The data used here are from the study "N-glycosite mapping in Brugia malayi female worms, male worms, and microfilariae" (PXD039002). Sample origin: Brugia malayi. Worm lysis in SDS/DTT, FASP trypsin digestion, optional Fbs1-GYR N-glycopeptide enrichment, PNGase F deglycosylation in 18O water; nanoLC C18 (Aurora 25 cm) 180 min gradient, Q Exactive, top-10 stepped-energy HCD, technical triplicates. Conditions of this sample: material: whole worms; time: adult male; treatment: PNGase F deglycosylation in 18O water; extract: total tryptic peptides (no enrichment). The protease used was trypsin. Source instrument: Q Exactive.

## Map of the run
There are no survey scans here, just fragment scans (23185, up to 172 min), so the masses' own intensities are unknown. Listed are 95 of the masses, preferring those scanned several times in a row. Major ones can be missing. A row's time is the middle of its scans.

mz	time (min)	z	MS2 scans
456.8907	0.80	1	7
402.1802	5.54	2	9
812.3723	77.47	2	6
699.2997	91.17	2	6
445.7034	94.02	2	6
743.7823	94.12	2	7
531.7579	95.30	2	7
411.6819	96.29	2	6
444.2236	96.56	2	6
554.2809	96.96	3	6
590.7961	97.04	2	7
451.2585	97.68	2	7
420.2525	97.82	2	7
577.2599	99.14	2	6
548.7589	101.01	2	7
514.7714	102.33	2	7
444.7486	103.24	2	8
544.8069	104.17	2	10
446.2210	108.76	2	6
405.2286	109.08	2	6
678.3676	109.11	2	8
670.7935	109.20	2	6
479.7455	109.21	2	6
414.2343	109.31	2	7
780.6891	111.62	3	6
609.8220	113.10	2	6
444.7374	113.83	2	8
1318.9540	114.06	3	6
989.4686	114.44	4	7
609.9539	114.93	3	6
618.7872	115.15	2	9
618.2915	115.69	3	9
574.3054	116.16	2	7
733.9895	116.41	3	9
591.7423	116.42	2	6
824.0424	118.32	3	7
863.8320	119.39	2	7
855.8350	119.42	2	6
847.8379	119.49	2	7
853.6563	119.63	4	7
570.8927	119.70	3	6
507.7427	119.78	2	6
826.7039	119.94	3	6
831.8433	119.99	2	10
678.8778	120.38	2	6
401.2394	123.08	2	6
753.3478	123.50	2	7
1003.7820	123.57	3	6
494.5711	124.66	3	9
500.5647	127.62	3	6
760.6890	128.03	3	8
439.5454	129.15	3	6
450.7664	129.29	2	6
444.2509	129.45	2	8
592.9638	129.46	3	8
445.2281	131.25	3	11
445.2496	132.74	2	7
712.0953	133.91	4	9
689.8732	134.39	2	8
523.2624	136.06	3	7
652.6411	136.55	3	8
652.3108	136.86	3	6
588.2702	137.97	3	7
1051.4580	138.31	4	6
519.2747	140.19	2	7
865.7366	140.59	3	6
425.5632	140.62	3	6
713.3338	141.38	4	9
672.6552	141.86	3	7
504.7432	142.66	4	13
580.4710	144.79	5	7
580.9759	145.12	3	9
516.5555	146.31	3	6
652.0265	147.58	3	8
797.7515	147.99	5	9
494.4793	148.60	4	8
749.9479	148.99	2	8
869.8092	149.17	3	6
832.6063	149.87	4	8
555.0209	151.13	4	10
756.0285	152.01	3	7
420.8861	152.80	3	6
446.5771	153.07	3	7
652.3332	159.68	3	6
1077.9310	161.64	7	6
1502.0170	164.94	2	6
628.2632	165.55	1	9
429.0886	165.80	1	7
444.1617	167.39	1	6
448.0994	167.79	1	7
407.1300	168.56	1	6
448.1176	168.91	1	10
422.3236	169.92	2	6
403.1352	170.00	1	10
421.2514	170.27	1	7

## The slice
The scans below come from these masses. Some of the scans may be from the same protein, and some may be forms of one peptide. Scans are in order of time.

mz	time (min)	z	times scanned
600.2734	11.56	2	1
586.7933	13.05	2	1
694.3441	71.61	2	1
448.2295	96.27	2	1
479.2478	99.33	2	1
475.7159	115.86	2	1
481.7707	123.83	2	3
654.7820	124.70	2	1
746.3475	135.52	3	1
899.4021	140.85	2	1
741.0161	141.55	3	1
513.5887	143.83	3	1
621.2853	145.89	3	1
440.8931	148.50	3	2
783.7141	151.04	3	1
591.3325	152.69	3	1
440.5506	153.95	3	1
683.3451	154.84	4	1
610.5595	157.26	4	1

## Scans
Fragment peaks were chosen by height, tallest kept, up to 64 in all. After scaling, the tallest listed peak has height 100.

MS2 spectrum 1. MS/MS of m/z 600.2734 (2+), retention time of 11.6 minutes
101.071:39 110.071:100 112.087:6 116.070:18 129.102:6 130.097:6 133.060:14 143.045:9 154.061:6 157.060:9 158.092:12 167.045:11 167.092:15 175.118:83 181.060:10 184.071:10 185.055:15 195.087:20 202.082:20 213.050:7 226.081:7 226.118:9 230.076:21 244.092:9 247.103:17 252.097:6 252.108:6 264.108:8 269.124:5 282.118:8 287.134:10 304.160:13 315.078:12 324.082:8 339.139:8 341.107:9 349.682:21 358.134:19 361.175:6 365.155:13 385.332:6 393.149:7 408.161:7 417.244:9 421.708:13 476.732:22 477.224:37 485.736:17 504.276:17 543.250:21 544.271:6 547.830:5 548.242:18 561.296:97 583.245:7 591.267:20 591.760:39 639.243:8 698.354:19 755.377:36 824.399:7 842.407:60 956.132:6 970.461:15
Proposed peptides:
1. NDQSGHGSIER - 0.99
Peak identities: 110.07 is Imm-H, 561.30 is y5, 175.12 is y1, 842.41 is y8, 591.76 is p-17^2, 101.07 is Imm-Q, 477.22 is y9-17^2, 755.38 is y7, 476.73 is y9-18^2, 349.68 is y6^2, 230.08 is b2, 543.25 is y10^2, 591.27 is p-18^2, 195.09 is internal GH, 202.08 is a2, 698.35 is y6, 358.13 is b3, 504.28 is y4, 485.74 is y9^2, 167.09 is internal GH-28, 970.46 is y9, 304.16 is y2, 421.71 is y8^2, 158.09 is y1-17, 287.13 is y2-17, 417.24 is y3, 244.09 is internal DQ, 341.11 is b3-17, 264.11 is internal SGH-18, 339.14 is internal SGHG, 639.24 is b6, 282.12 is internal SGH, 824.40 is y8-18, 213.05 is b2-17, 112.09 is Imm-R-17, 544.27 is y5-17, 252.11 is internal GHG

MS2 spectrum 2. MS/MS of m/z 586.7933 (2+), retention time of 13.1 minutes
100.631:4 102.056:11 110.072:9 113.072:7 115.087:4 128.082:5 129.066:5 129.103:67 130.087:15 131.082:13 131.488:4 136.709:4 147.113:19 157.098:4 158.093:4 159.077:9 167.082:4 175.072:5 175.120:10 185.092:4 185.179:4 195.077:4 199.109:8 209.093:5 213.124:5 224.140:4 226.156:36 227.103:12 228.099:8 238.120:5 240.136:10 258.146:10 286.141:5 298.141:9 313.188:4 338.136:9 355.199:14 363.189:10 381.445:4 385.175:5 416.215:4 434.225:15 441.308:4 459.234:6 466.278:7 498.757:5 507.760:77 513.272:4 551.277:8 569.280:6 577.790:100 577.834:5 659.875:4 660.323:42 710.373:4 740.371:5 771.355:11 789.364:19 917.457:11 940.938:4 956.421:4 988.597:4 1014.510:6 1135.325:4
Proposed peptides:
1. ASPKEPEASEK - 0.99
Peak identities: 577.79 is p-18^2, 507.76 is y9^2, 129.10 is y1-18, 660.32 is y6, 226.16 is internal PK, 789.36 is y7, 147.11 is y1, 130.09 is y1-17, 434.23 is y4, 355.20 is internal PKE, 131.08 is a2, 227.10 is internal EP, 917.46 is y8, 102.06 is Imm-E, 771.36 is y7-18, 258.15 is y2-18, 363.19 is y3, 298.14 is internal PEA, 159.08 is b2, 199.11 is internal EP-28, 551.28 is y10^2, 1014.51 is y9, 459.23 is y8^2, 385.18 is internal PEAS, 498.76 is y9-18^2, 238.12 is b3-18, 209.09 is internal EP-18, 167.08 is internal SP-18, 185.09 is internal SP, 416.22 is y4-18, 513.27 is b5, 313.19 is internal SPK, 157.10 is internal SP-28

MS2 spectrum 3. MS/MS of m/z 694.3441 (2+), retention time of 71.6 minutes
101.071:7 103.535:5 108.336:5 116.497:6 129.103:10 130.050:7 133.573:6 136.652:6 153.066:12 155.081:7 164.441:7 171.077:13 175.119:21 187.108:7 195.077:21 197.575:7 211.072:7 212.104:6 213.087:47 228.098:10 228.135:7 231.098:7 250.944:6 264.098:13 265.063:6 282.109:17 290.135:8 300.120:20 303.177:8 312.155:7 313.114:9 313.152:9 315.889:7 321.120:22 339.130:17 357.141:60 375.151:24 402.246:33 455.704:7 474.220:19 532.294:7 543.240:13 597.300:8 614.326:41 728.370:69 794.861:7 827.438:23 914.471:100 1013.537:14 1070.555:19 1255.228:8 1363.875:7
Proposed peptides:
1. [+42.0106]-STSGVSVNPDVQR - 0.99
Peak identities: 914.47 is y8, 728.37 is y6, 357.14 is b4-18, 213.09 is b2-18, 614.33 is y5, 402.25 is y3, 375.15 is b4, 827.44 is y7, 175.12 is y1, 300.12 is b3-18, 1070.56 is y10, 474.22 is b5, 1013.54 is y9, 543.24 is b6-18, 597.30 is y5-17, 303.18 is y2, 290.14 is a3, 231.10 is b2, 130.05 is b1, 101.07 is Imm-Q, 312.16 is internal PDV, 187.11 is internal VS, 228.14 is internal VQ, 212.10 is internal NP

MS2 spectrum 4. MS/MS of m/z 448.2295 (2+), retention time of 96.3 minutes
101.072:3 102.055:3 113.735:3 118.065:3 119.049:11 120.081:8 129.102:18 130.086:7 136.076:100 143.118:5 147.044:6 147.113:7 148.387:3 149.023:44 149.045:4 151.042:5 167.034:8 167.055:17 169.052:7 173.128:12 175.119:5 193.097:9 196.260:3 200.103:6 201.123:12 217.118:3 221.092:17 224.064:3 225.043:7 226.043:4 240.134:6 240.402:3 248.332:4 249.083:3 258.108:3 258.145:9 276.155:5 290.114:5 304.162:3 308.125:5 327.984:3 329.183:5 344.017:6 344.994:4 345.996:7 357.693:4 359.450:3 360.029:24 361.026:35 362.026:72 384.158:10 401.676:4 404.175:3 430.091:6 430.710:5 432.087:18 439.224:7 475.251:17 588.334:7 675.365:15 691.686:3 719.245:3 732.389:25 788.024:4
Proposed peptides:
1. YGSIAQEK - 0.99
Peak identities: 136.08 is Imm-Y, 732.39 is y7, 129.10 is y1-18, 221.09 is b2, 475.25 is y4, 675.37 is y6, 193.10 is a2, 258.15 is y2-18, 147.11 is y1, 130.09 is y1-17, 588.33 is y5, 439.22 is p-18^2, 308.13 is b3, 329.18 is y6-18^2, 290.11 is b3-18, 276.16 is y2, 357.69 is y7-18^2, 102.06 is Imm-E, 101.07 is Imm-Q

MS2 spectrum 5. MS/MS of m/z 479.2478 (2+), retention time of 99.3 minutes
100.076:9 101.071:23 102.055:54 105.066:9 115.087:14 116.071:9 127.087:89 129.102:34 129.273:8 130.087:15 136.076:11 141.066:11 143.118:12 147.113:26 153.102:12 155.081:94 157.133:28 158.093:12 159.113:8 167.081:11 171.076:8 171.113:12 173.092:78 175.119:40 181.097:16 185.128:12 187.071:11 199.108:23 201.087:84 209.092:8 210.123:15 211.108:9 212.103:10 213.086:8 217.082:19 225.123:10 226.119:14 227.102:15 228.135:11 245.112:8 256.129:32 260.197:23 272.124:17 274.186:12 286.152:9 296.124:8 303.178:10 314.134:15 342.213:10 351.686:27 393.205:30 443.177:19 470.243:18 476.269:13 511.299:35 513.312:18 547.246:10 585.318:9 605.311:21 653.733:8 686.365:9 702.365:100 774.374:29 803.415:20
Proposed peptides:
1. GPTPESELK - 0.99
Peak identities: 702.37 is y6, 155.08 is b2, 127.09 is a2, 102.06 is Imm-E, 129.10 is y1-18, 256.13 is b3, 393.21 is y7-18^2, 351.69 is y6^2, 147.11 is y1, 260.20 is y2, 605.31 is y5, 803.42 is y7, 443.18 is internal PESE, 470.24 is p-18^2, 314.13 is internal PES, 130.09 is y1-17, 476.27 is y4, 228.14 is a3, 296.12 is internal PES-18

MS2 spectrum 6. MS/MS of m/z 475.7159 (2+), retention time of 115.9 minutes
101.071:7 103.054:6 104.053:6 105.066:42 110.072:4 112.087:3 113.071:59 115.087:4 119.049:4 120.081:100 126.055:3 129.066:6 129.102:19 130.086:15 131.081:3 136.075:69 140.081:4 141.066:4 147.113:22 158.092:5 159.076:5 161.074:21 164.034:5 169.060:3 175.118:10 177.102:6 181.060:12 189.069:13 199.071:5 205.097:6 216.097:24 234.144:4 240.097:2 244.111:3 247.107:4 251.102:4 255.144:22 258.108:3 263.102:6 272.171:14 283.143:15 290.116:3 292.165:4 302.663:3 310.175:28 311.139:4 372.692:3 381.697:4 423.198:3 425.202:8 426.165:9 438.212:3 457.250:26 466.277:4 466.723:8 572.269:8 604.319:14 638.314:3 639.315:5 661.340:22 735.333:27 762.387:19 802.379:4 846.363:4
Proposed peptides:
1. SQYFDYK - 0.99
Peak identities: 120.08 is Imm-F, 136.08 is Imm-Y, 310.18 is y2, 735.33 is y5, 216.10 is b2, 147.11 is y1, 129.10 is y1-18, 130.09 is y1-17, 426.17 is internal YFD, 572.27 is y4, 425.20 is y3, 101.07 is Imm-Q, 199.07 is b2-17, 846.36 is y6-17, 292.17 is y2-18, 423.20 is y6-18^2
Another precursor seems to contribute: GMTGFGQPR (2+), giving 175.12 is y1, 189.07 is b2, 272.17 is y2, 290.12 is b3, 457.25 is y4, 604.32 is y5, 661.34 is y6, 762.39 is y7

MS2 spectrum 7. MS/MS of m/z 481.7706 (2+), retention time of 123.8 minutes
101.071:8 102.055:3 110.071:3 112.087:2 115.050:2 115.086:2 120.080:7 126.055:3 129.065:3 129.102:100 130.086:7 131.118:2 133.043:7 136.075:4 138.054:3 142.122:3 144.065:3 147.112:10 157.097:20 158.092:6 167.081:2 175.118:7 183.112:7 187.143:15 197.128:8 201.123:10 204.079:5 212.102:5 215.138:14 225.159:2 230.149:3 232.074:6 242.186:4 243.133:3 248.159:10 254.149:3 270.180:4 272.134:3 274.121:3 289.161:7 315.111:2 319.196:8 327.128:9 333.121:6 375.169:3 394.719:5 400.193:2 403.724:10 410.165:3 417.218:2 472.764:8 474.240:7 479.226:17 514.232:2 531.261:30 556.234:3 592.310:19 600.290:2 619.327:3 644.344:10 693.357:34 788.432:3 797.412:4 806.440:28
Proposed peptides:
1. GVLTIC[+57.0215]ATK - 0.99
Peak identities: 129.10 is a2, 693.36 is y6, 806.44 is y7, 157.10 is b2, 592.31 is y5, 479.23 is y4, 187.14 is internal LT-28, 215.14 is internal LT, 248.16 is y2, 147.11 is y1, 403.72 is y7^2, 644.34 is b6, 472.76 is p-18^2, 319.20 is y3, 197.13 is internal LT-18, 133.04 is Imm-C(cam), 130.09 is y1-17, 333.12 is internal C[+57.0215]AT, 232.07 is internal C[+57.0215]A, 394.72 is y7-18^2, 204.08 is internal C[+57.0215]A-28, 270.18 is b3, 242.19 is a3, 788.43 is y7-18, 375.17 is internal TIC[+57.0215], 230.15 is y2-18, 274.12 is internal IC[+57.0215], 315.11 is internal C[+57.0215]AT-18
Another precursor seems to contribute: LKPNDTQLGGQGGR (3+), giving 175.12 is y1, 289.16 is y3, 417.22 is y4, 474.24 is y5, 531.26 is y6, 797.41 is b7

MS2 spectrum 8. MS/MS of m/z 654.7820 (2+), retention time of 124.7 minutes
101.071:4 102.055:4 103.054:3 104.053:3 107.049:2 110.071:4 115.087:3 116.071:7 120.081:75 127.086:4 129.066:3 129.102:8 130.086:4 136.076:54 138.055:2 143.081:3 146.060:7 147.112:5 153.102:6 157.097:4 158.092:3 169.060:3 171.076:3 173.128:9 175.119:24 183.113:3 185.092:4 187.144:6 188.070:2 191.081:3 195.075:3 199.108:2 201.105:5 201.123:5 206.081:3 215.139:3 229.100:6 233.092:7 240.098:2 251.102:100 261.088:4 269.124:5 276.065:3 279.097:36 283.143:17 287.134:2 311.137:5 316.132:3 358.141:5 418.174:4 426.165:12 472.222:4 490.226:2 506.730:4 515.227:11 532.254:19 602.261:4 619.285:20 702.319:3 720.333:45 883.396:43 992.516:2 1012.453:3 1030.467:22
Proposed peptides:
1. DYFYTSPMER - 0.99
Peak identities: 251.10 is a2, 120.08 is Imm-F, 136.08 is Imm-Y, 720.33 is y6, 883.40 is y7, 279.10 is b2, 175.12 is y1, 1030.47 is y8, 619.29 is y5, 532.25 is y4, 283.14 is internal YF-28, 426.17 is b3, 515.23 is y4-17, 229.10 is internal PM, 201.11 is internal PM-28, 311.14 is internal YF, 358.14 is internal PME, 102.06 is Imm-E, 506.73 is y8-18^2, 157.10 is internal SP-28, 185.09 is internal SP, 418.17 is y3-17, 602.26 is y5-17, 261.09 is b2-18, 104.05 is Imm-M, 158.09 is y1-17, 1012.45 is y8-18, 702.32 is y6-18, 316.13 is internal SPM, 287.13 is y2-17

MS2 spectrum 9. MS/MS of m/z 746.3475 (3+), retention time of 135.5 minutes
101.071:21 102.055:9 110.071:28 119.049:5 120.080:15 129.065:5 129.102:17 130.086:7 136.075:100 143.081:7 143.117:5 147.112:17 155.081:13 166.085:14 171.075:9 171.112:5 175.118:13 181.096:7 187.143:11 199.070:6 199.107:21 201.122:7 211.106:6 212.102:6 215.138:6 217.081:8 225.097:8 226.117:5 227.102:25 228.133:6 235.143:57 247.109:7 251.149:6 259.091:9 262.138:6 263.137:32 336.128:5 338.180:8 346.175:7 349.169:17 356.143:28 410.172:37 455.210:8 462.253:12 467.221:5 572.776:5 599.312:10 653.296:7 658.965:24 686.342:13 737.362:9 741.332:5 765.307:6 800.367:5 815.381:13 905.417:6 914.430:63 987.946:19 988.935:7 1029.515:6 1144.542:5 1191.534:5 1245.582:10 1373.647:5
Proposed peptides:
1. YVM[+15.9949]PEEVQTDTIESHLSDK - 0.99
Peak identities: 136.08 is Imm-Y, 914.43 is y16^2, 235.14 is a2, 410.17 is b3, 263.14 is b2, 356.14 is internal PEE, 110.07 is Imm-H, 227.10 is internal PE, 658.97 is y17^3, 199.11 is internal PE-28, 101.07 is Imm-Q, 987.95 is y17^2, 147.11 is y1, 129.10 is y1-18, 349.17 is y3, 166.09 is y3-18^2, 686.34 is y6, 815.38 is y7, 462.25 is y4, 187.14 is internal TI-28, 599.31 is y5, 1245.58 is y11, 102.06 is Imm-E, 259.09 is internal EE, 217.08 is internal TD, 455.21 is internal PEEV, 338.18 is internal SHL, 225.10 is internal SH, 346.18 is b3-64, 130.09 is y1-17, 201.12 is internal LS, 247.11 is internal VM[+15.9949], 765.31 is b6, 262.14 is y2, 1029.52 is y9, 228.13 is internal VQ, 905.42 is y16-18^2, 251.15 is internal HL, 199.07 is internal TD-18, 215.14 is internal TI, 1144.54 is y10, 572.78 is y10^2, 467.22 is internal IESH, 1373.65 is y12

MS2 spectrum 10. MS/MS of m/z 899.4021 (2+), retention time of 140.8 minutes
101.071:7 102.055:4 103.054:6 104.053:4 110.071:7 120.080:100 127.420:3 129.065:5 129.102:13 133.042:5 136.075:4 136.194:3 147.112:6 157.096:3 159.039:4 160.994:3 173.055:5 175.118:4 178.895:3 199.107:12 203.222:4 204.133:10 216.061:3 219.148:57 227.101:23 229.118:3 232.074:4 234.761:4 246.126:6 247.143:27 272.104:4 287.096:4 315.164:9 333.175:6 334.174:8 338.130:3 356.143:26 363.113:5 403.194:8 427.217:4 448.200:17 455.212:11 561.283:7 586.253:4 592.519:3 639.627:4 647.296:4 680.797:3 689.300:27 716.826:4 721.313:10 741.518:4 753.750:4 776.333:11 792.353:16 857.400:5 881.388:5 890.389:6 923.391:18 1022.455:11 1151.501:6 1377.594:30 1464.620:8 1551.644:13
Proposed peptides:
1. FVSSPEEVMAC[+57.0215]IDEGK - 0.99
Peak identities: 120.08 is Imm-F, 219.15 is a2, 1377.59 is y12, 247.14 is b2, 689.30 is y12^2, 356.14 is internal PEE, 227.10 is internal PE, 923.39 is y8, 448.20 is y4, 792.35 is y7, 1551.64 is y14, 129.10 is y1-18, 199.11 is internal PE-28, 455.21 is internal PEEV, 1022.46 is y9, 721.31 is y6, 204.13 is y2, 315.16 is y3-18, 334.17 is b3, 1464.62 is y13, 403.19 is b4-18, 561.28 is y5, 890.39 is p-18^2, 1151.50 is y10, 147.11 is y1, 333.18 is y3, 857.40 is b8-18, 133.04 is Imm-C(cam), 363.11 is internal MAC[+57.0215], 232.07 is internal AC[+57.0215], 104.05 is Imm-M, 647.30 is b6, 102.06 is Imm-E, 586.25 is internal PEEVM, 229.12 is internal EV, 338.13 is internal PEE-18

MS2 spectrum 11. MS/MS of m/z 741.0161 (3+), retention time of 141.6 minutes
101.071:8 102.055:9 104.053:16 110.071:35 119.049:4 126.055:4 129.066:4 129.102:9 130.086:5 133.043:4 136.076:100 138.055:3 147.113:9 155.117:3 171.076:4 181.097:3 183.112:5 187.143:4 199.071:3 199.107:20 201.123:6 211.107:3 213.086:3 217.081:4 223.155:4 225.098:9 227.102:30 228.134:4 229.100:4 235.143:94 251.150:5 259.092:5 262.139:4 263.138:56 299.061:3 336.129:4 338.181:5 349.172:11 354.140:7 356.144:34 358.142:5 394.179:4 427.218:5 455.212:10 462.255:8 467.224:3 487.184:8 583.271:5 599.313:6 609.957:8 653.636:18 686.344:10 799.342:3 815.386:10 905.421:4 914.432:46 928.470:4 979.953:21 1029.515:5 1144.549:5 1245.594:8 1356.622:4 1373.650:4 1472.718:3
Relative to scan 9, the neutral mass is about 15.99 Da lighter. Recurring here: that scan's y5, y6, y7, y9, y10, y11, y12 and y16^2. Moved by the same mass, divided by the ion's charge: that scan's b3 to 394.18, y17^2 to 979.95, y17^3 to 653.64.
Proposed peptides:
1. YVMPEEVQTDTIESHLSDK - 0.99
Peak identities: 136.08 is Imm-Y, 235.14 is a2, 263.14 is b2, 914.43 is y16^2, 110.07 is Imm-H, 356.14 is internal PEE, 227.10 is internal PE, 979.95 is y17^2, 199.11 is internal PE-28, 653.64 is y17^3, 104.05 is Imm-M, 349.17 is y3, 455.21 is internal PEEV, 815.39 is y7, 686.34 is y6, 225.10 is internal SH, 102.06 is Imm-E, 129.10 is y1-18, 147.11 is y1, 462.26 is y4, 487.18 is internal MPEE, 609.96 is y16^3, 1245.59 is y11, 101.07 is Imm-Q, 354.14 is internal ESH, 599.31 is y5, 201.12 is internal LS, 1144.55 is y10, 130.09 is y1-17, 338.18 is internal SHL, 358.14 is internal MPE, 251.15 is internal HL, 583.27 is internal PEEVQ, 259.09 is internal EE, 183.11 is internal LS-18, 1029.52 is y9, 262.14 is y2, 928.47 is y8, 228.13 is internal VQ, 223.16 is internal HL-28, 229.10 is internal MP, 905.42 is y16-18^2, 1356.62 is y12-17, 1373.65 is y12, 336.13 is internal ESH-18, 394.18 is b3, 217.08 is internal TD, 1472.72 is y13, 467.22 is internal IESH, 199.07 is internal TD-18

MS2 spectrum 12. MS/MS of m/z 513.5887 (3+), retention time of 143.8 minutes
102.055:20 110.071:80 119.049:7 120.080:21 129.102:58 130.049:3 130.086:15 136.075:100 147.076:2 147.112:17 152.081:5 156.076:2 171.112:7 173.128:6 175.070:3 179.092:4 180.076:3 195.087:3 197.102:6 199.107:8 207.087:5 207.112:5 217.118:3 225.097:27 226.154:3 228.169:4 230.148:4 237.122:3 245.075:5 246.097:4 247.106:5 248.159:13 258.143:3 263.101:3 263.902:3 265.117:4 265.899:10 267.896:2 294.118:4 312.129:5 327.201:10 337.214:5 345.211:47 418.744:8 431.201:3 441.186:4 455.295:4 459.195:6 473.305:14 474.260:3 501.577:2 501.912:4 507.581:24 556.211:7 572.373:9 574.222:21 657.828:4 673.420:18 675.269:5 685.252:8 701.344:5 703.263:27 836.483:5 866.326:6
Proposed peptides:
1. HSSFDEYTVKPTK - 0.99
Peak identities: 136.08 is Imm-Y, 110.07 is Imm-H, 129.10 is y1-18, 345.21 is y3, 225.10 is b2, 703.26 is b6, 507.58 is p-18^3, 574.22 is b5, 120.08 is Imm-F, 102.06 is Imm-E, 673.42 is y6, 147.11 is y1, 130.09 is y1-17, 473.31 is y4, 248.16 is y2, 327.20 is y3-18, 572.37 is y5, 418.74 is y7^2, 685.25 is b6-18, 199.11 is internal PT, 171.11 is internal PT-28, 556.21 is b5-18, 459.20 is b4, 197.10 is a2, 866.33 is b7, 675.27 is a6, 207.09 is b2-18, 245.08 is internal DE, 836.48 is y7, 247.11 is internal YT-18, 701.34 is y12^2, 312.13 is b3, 337.21 is y6^2, 441.19 is b4-18, 294.12 is b3-18, 657.83 is y11^2, 265.12 is internal YT, 230.15 is y2-18, 455.30 is y4-18, 228.17 is internal VK, 226.15 is internal KP, 263.10 is internal FD, 175.07 is internal SS, 431.20 is a4, 237.12 is internal YT-28, 474.26 is y8-18^2, 147.08 is internal SS-28

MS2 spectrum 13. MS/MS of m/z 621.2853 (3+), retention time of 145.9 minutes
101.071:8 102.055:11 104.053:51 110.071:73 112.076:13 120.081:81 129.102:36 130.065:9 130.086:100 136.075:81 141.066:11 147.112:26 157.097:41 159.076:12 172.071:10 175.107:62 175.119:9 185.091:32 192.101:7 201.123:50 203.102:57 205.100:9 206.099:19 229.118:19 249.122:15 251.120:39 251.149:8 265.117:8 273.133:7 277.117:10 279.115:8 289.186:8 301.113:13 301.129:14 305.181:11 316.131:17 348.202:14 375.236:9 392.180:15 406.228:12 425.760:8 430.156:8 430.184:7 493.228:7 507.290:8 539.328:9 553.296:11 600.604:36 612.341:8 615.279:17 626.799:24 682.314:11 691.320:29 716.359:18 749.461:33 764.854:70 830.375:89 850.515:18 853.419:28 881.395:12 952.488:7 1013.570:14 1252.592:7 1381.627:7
Proposed peptides:
1. TTMFEGNEVHYFTGTK - 0.99
Peak identities: 130.09 is y1-17, 830.38 is y14^2, 136.08 is Imm-Y, 120.08 is Imm-F, 110.07 is Imm-H, 764.85 is y13^2, 175.11 is a2, 203.10 is b2, 104.05 is Imm-M, 201.12 is internal EV-28, 251.12 is internal MF-28, 129.10 is y1-18, 185.09 is b2-18, 691.32 is y12^2, 853.42 is y7, 147.11 is y1, 626.80 is y11^2, 229.12 is internal EV, 716.36 is y6, 316.13 is b3-18, 615.28 is p-18^3, 249.12 is internal FT, 301.13 is internal HY, 301.11 is internal EGN, 406.23 is y4, 159.08 is internal TG, 553.30 is y5, 141.07 is internal TG-18, 305.18 is y3, 102.06 is Imm-E, 682.31 is y12-18^2, 172.07 is internal GN, 277.12 is internal FE, 430.16 is internal EGNE, 279.12 is internal MF, 952.49 is y8, 273.13 is internal HY-28, 1381.63 is y12, 1252.59 is y11

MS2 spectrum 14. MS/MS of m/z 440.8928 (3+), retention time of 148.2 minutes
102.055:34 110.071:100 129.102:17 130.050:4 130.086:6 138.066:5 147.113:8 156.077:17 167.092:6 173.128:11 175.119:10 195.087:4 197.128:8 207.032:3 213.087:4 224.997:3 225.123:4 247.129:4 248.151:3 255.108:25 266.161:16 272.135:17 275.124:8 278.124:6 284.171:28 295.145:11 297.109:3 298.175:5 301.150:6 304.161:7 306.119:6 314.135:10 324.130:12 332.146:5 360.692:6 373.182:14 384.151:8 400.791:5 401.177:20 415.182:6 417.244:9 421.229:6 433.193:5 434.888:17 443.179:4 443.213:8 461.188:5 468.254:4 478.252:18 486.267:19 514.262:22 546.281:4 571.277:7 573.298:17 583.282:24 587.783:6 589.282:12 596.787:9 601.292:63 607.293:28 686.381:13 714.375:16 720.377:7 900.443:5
Proposed peptides:
1. DRELSIEGHHK - 0.99
Peak identities: 110.07 is Imm-H, 601.29 is b5, 102.06 is Imm-E, 607.29 is y5, 284.17 is y2, 255.11 is b2-17, 583.28 is b5-18, 514.26 is b4, 401.18 is b3, 486.27 is a4, 478.25 is y4, 129.10 is y1-18, 573.30 is a5, 272.14 is b2, 434.89 is p-18^3, 714.38 is b6, 266.16 is y2-18, 373.18 is a3, 686.38 is a6, 324.13 is internal EGH, 589.28 is y5-18, 295.15 is y5-18^2, 147.11 is y1, 275.12 is internal HH, 384.15 is b3-17, 720.38 is y6, 130.09 is y1-17, 301.15 is b5^2, 587.78 is b10^2, 360.69 is y6^2, 421.23 is y3, 306.12 is internal EGH-18, 167.09 is internal GH-28, 332.15 is internal GHH, 900.44 is b8, 461.19 is internal EGHH, 195.09 is internal GH, 247.13 is internal HH-28

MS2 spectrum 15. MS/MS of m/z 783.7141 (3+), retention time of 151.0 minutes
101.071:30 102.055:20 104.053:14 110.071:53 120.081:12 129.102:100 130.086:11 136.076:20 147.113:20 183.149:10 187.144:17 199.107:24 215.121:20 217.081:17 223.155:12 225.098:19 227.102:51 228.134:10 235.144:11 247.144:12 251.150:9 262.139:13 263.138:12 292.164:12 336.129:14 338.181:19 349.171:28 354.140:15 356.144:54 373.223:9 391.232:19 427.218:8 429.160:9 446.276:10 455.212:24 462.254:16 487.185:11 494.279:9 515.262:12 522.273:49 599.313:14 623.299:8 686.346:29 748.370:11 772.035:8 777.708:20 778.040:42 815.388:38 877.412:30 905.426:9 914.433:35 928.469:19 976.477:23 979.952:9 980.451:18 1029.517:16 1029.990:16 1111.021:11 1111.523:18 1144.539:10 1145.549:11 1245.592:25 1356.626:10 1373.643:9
Relative to scan 11, this peptide measures about 128.09 Da heavier. Recurring here: scan 11's y7, y8, y9, y10, y11, y12, y16^2 and y17^2. Moved by the same mass: that scan's b2 to 391.23 (b3 here), b3 to 522.27 (b4 here).
Proposed peptides:
1. KYVMPEEVQTDTIESHLSDK - 0.99
Peak identities: 129.10 is y1-18, 356.14 is internal PEE, 110.07 is Imm-H, 227.10 is internal PE, 522.27 is b4, 778.04 is p-17^3, 815.39 is y7, 914.43 is y16^2, 877.41 is b7, 101.07 is Imm-Q, 686.35 is y6, 349.17 is y3, 1245.59 is y11, 199.11 is internal PE-28, 455.21 is internal PEEV, 976.48 is b8, 147.11 is y1, 102.06 is Imm-E, 136.08 is Imm-Y, 777.71 is p-18^3, 928.47 is y8, 225.10 is internal SH, 338.18 is internal SHL, 391.23 is b3, 980.45 is y17^2 isotope, 1111.52 is y19^2 isotope, 217.08 is internal TD, 462.25 is y4, 1029.52 is y9, 354.14 is internal ESH, 104.05 is Imm-M, 336.13 is internal ESH-18, 599.31 is y5, 262.14 is y2, 263.14 is internal YV, 292.16 is b2, 223.16 is internal HL-28, 515.26 is y9^2, 1145.55 is y10 isotope, 748.37 is b6, 1111.02 is y19^2, 130.09 is y1-17, 487.19 is internal MPEE, 235.14 is internal YV-28, 1356.63 is y12-17, 228.13 is internal VQ, 1144.54 is y10, 1373.64 is y12, 373.22 is b3-18, 905.43 is y16-18^2, 494.28 is a4, 251.15 is internal HL, 979.95 is y17^2, 623.30 is y11^2

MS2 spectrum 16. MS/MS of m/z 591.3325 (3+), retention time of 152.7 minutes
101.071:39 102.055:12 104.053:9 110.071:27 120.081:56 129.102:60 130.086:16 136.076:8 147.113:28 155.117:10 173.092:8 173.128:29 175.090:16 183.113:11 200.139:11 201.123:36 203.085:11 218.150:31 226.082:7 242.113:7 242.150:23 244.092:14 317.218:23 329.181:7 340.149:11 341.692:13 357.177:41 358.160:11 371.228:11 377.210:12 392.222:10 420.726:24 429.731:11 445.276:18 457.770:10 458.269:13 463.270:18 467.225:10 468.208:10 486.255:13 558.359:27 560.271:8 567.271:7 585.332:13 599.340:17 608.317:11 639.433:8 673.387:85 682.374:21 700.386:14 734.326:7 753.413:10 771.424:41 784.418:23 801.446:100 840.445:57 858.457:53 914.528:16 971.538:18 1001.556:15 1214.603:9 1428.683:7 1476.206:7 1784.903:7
Proposed peptides:
1. KIEDLTASLQDLQVAK - 0.99
Peak identities: 801.45 is y7, 673.39 is y6, 129.10 is y1-18, 840.45 is b8-18, 858.46 is b8, 357.18 is internal LQD, 771.42 is b7, 101.07 is Imm-Q, 201.12 is y2-17, 218.15 is y2, 147.11 is y1, 558.36 is y5, 420.73 is b8-18^2, 784.42 is y7-17, 242.15 is internal LQ, 317.22 is y3, 682.37 is b6-18, 445.28 is y4, 971.54 is b9, 599.34 is b5, 914.53 is y8, 130.09 is y1-17, 1001.56 is y9, 700.39 is b6, 244.09 is internal QD, 486.26 is b4, 341.69 is b6-18^2, 585.33 is p-18^3, 102.06 is Imm-E, 377.21 is b7-18^2, 200.14 is y2-18, 358.16 is internal IED, 429.73 is b8^2, 340.15 is internal IED-18, 371.23 is b3, 753.41 is b7-18, 392.22 is y7-18^2, 457.77 is y8^2, 173.09 is internal TA, 329.18 is internal SLQ

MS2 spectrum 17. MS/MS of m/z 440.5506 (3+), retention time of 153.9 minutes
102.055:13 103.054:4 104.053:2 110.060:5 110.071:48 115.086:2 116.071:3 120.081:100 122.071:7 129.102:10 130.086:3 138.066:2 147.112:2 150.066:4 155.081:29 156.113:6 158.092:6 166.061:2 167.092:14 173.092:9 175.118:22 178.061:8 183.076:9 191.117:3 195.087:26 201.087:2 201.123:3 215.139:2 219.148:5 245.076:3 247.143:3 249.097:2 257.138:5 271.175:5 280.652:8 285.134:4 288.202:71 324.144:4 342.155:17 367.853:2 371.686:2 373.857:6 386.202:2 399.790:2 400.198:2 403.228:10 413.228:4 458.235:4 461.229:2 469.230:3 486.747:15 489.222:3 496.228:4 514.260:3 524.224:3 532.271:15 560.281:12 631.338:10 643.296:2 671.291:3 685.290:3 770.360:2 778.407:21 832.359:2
Proposed peptides:
1. EAFGHFVEDLR - 0.99
Peak identities: 120.08 is Imm-F, 288.20 is y2, 110.07 is Imm-H, 195.09 is internal GH, 175.12 is y1, 778.41 is y6, 342.16 is internal FGH, 486.75 is y8^2, 532.27 is y4, 167.09 is internal GH-28, 102.06 is a1, 560.28 is y9^2, 403.23 is y3, 631.34 is y5, 183.08 is b2-18, 173.09 is a2, 158.09 is y1-17, 373.86 is y9^3, 219.15 is internal FV-28, 257.14 is internal HF-28, 271.18 is y2-17, 458.24 is y7^2, 285.13 is internal HF, 245.08 is internal ED, 671.29 is b6-18, 247.14 is internal FV, 524.22 is b5-18, 514.26 is y4-18, 489.22 is internal FGHF, 201.09 is b2, 770.36 is b7-18, 386.20 is y3-17

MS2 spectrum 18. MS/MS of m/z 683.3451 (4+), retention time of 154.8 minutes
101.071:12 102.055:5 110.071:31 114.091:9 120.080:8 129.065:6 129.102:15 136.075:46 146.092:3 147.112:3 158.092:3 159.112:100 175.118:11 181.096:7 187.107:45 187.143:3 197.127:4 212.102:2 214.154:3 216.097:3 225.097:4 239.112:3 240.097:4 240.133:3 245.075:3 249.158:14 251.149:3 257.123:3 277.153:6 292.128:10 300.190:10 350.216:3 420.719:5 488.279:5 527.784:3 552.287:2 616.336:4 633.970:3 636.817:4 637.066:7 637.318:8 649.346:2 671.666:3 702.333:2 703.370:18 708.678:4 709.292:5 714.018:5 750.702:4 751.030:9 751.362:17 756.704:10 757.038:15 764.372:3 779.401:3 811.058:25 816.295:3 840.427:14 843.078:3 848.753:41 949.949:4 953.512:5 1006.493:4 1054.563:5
Proposed peptides:
1. SVLYQQLDEKDDEITLHSQLAER - 0.99
Peak identities: 159.11 is a2, 136.08 is Imm-Y, 187.11 is b2, 848.75 is y21^3, 110.07 is Imm-H, 811.06 is y20^3, 703.37 is y6, 757.04 is y19^3 isotope, 249.16 is internal LY-28, 840.43 is y7, 101.07 is Imm-Q, 175.12 is y1, 292.13 is internal YQ, 300.19 is b3, 756.70 is y19^3, 637.32 is y21^4 2nd isotope, 637.07 is y21^4 isotope, 277.15 is internal LY, 1054.56 is y9, 714.02 is y18^3, 488.28 is y4, 420.72 is y7^2, 102.06 is Imm-E, 953.51 is y8, 949.95 is y16^2, 225.10 is internal HS, 1006.49 is y17^2, 636.82 is y21^4, 616.34 is y5, 216.10 is internal SQ, 257.12 is internal QQ, 245.08 is internal DE, 251.15 is internal LH, 527.78 is y9^2, 158.09 is y1-17, 552.29 is y14^3

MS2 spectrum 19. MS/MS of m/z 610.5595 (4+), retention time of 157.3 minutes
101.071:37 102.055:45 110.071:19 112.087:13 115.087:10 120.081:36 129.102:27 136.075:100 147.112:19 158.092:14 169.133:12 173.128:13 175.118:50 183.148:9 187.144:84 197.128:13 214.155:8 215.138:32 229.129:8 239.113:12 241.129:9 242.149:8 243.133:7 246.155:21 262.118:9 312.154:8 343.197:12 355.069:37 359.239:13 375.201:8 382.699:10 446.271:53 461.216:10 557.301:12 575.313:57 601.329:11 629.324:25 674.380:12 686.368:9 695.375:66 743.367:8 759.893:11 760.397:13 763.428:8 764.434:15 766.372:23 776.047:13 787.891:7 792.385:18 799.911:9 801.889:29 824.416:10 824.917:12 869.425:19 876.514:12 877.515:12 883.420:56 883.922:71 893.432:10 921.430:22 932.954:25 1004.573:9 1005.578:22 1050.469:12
Proposed peptides:
1. ITREEYEEPIRDAYVESLAR - 0.99
Peak identities: 136.08 is Imm-Y, 187.14 is a2, 883.92 is b14^2 isotope, 695.38 is y12^2, 575.31 is y5, 883.42 is b14^2, 446.27 is y4, 175.12 is y1, 102.06 is Imm-E, 215.14 is b2, 801.89 is b13^2, 932.95 is b15^2, 629.32 is b5, 766.37 is b12^2, 921.43 is b7, 246.16 is y2, 792.39 is b6, 158.09 is y1-17, 776.05 is y19^3, 112.09 is Imm-R-17, 359.24 is y3, 760.40 is y13^2 isotope, 197.13 is b2-18, 824.92 is y14^2 isotope, 1050.47 is b8, 674.38 is y6, 557.30 is y5-18, 601.33 is a5, 759.89 is y13^2, 461.22 is b7^2, 824.42 is y14^2, 893.43 is a7, 686.37 is y12-18^2, 229.13 is y2-17

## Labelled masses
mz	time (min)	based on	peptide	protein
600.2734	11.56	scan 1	NDQSGHGSIER	bma-sip-1.3
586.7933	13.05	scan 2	ASPKEPEASEK	bma-sip-1.3
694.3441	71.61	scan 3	[+42.0106]-STSGVSVNPDVQR	Bma-unc-60
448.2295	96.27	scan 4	YGSIAQEK	Sacchrp_dh_NADP domain-containing protein (A0A5S6PE85)
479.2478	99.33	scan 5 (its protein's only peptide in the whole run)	GPTPESELK	bma-dpy-10 (rests on one peptide)
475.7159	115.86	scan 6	SQYFDYK	Sacchrp_dh_NADP domain-containing protein (A0A5S6PE85)
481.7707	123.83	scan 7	GVLTIC[+57.0215]ATK	bma-sip-1.3
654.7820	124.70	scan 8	DYFYTSPMER	bma-sip-1.3
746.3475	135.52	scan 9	YVM[+15.9949]PEEVQTDTIESHLSDK	bma-sip-1.3
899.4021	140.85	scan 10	FVSSPEEVMAC[+57.0215]IDEGK	Bma-unc-116
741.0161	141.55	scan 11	YVMPEEVQTDTIESHLSDK	bma-sip-1.3
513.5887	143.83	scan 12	HSSFDEYTVKPTK	Sacchrp_dh_NADP domain-containing protein (A0A5S6PE85)
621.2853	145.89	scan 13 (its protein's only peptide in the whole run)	TTMFEGNEVHYFTGTK	Translocation protein SEC62 (A0A0H5S609) (rests on one peptide)
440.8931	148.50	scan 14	DRELSIEGHHK	bma-sip-1.3
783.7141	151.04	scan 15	KYVMPEEVQTDTIESHLSDK	bma-sip-1.3
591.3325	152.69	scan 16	KIEDLTASLQDLQVAK	Bma-unc-116
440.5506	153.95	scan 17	EAFGHFVEDLR	Bma-unc-60
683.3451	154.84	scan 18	SVLYQQLDEKDDEITLHSQLAER	Bma-unc-116
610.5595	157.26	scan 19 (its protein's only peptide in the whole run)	ITREEYEEPIRDAYVESLAR	Bm8993 (A0A0H5S3R8) (rests on one peptide)

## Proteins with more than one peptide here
- Scans 1, 2, 7, 8, 9, 11, 14 and 15: 7 peptides of Bm3210 (bma-sip-1.3, A0A0K0JDW5). These scans cover residues 10-19, 88-98, 101-111, 116-144 and 159-169 of its 177 residues.
- Scans 3 and 17: 2 peptides of ADF-H domain-containing protein (Bma-unc-60, A0A0H5S2I1). These scans cover residues 2-14 and 61-71 of its 165 residues.
- Scans 4, 6 and 12: 3 peptides of Sacchrp_dh_NADP domain-containing protein (A0A5S6PE85). These scans cover residues 127-134, 251-257 and 340-352 of its 421 residues.
- Scans 10, 16 and 18: 3 peptides of Kinesin-like protein (Bma-unc-116, A0A0H5S9P3). These scans cover residues 178-193, 450-472 and 733-748 of its 971 residues.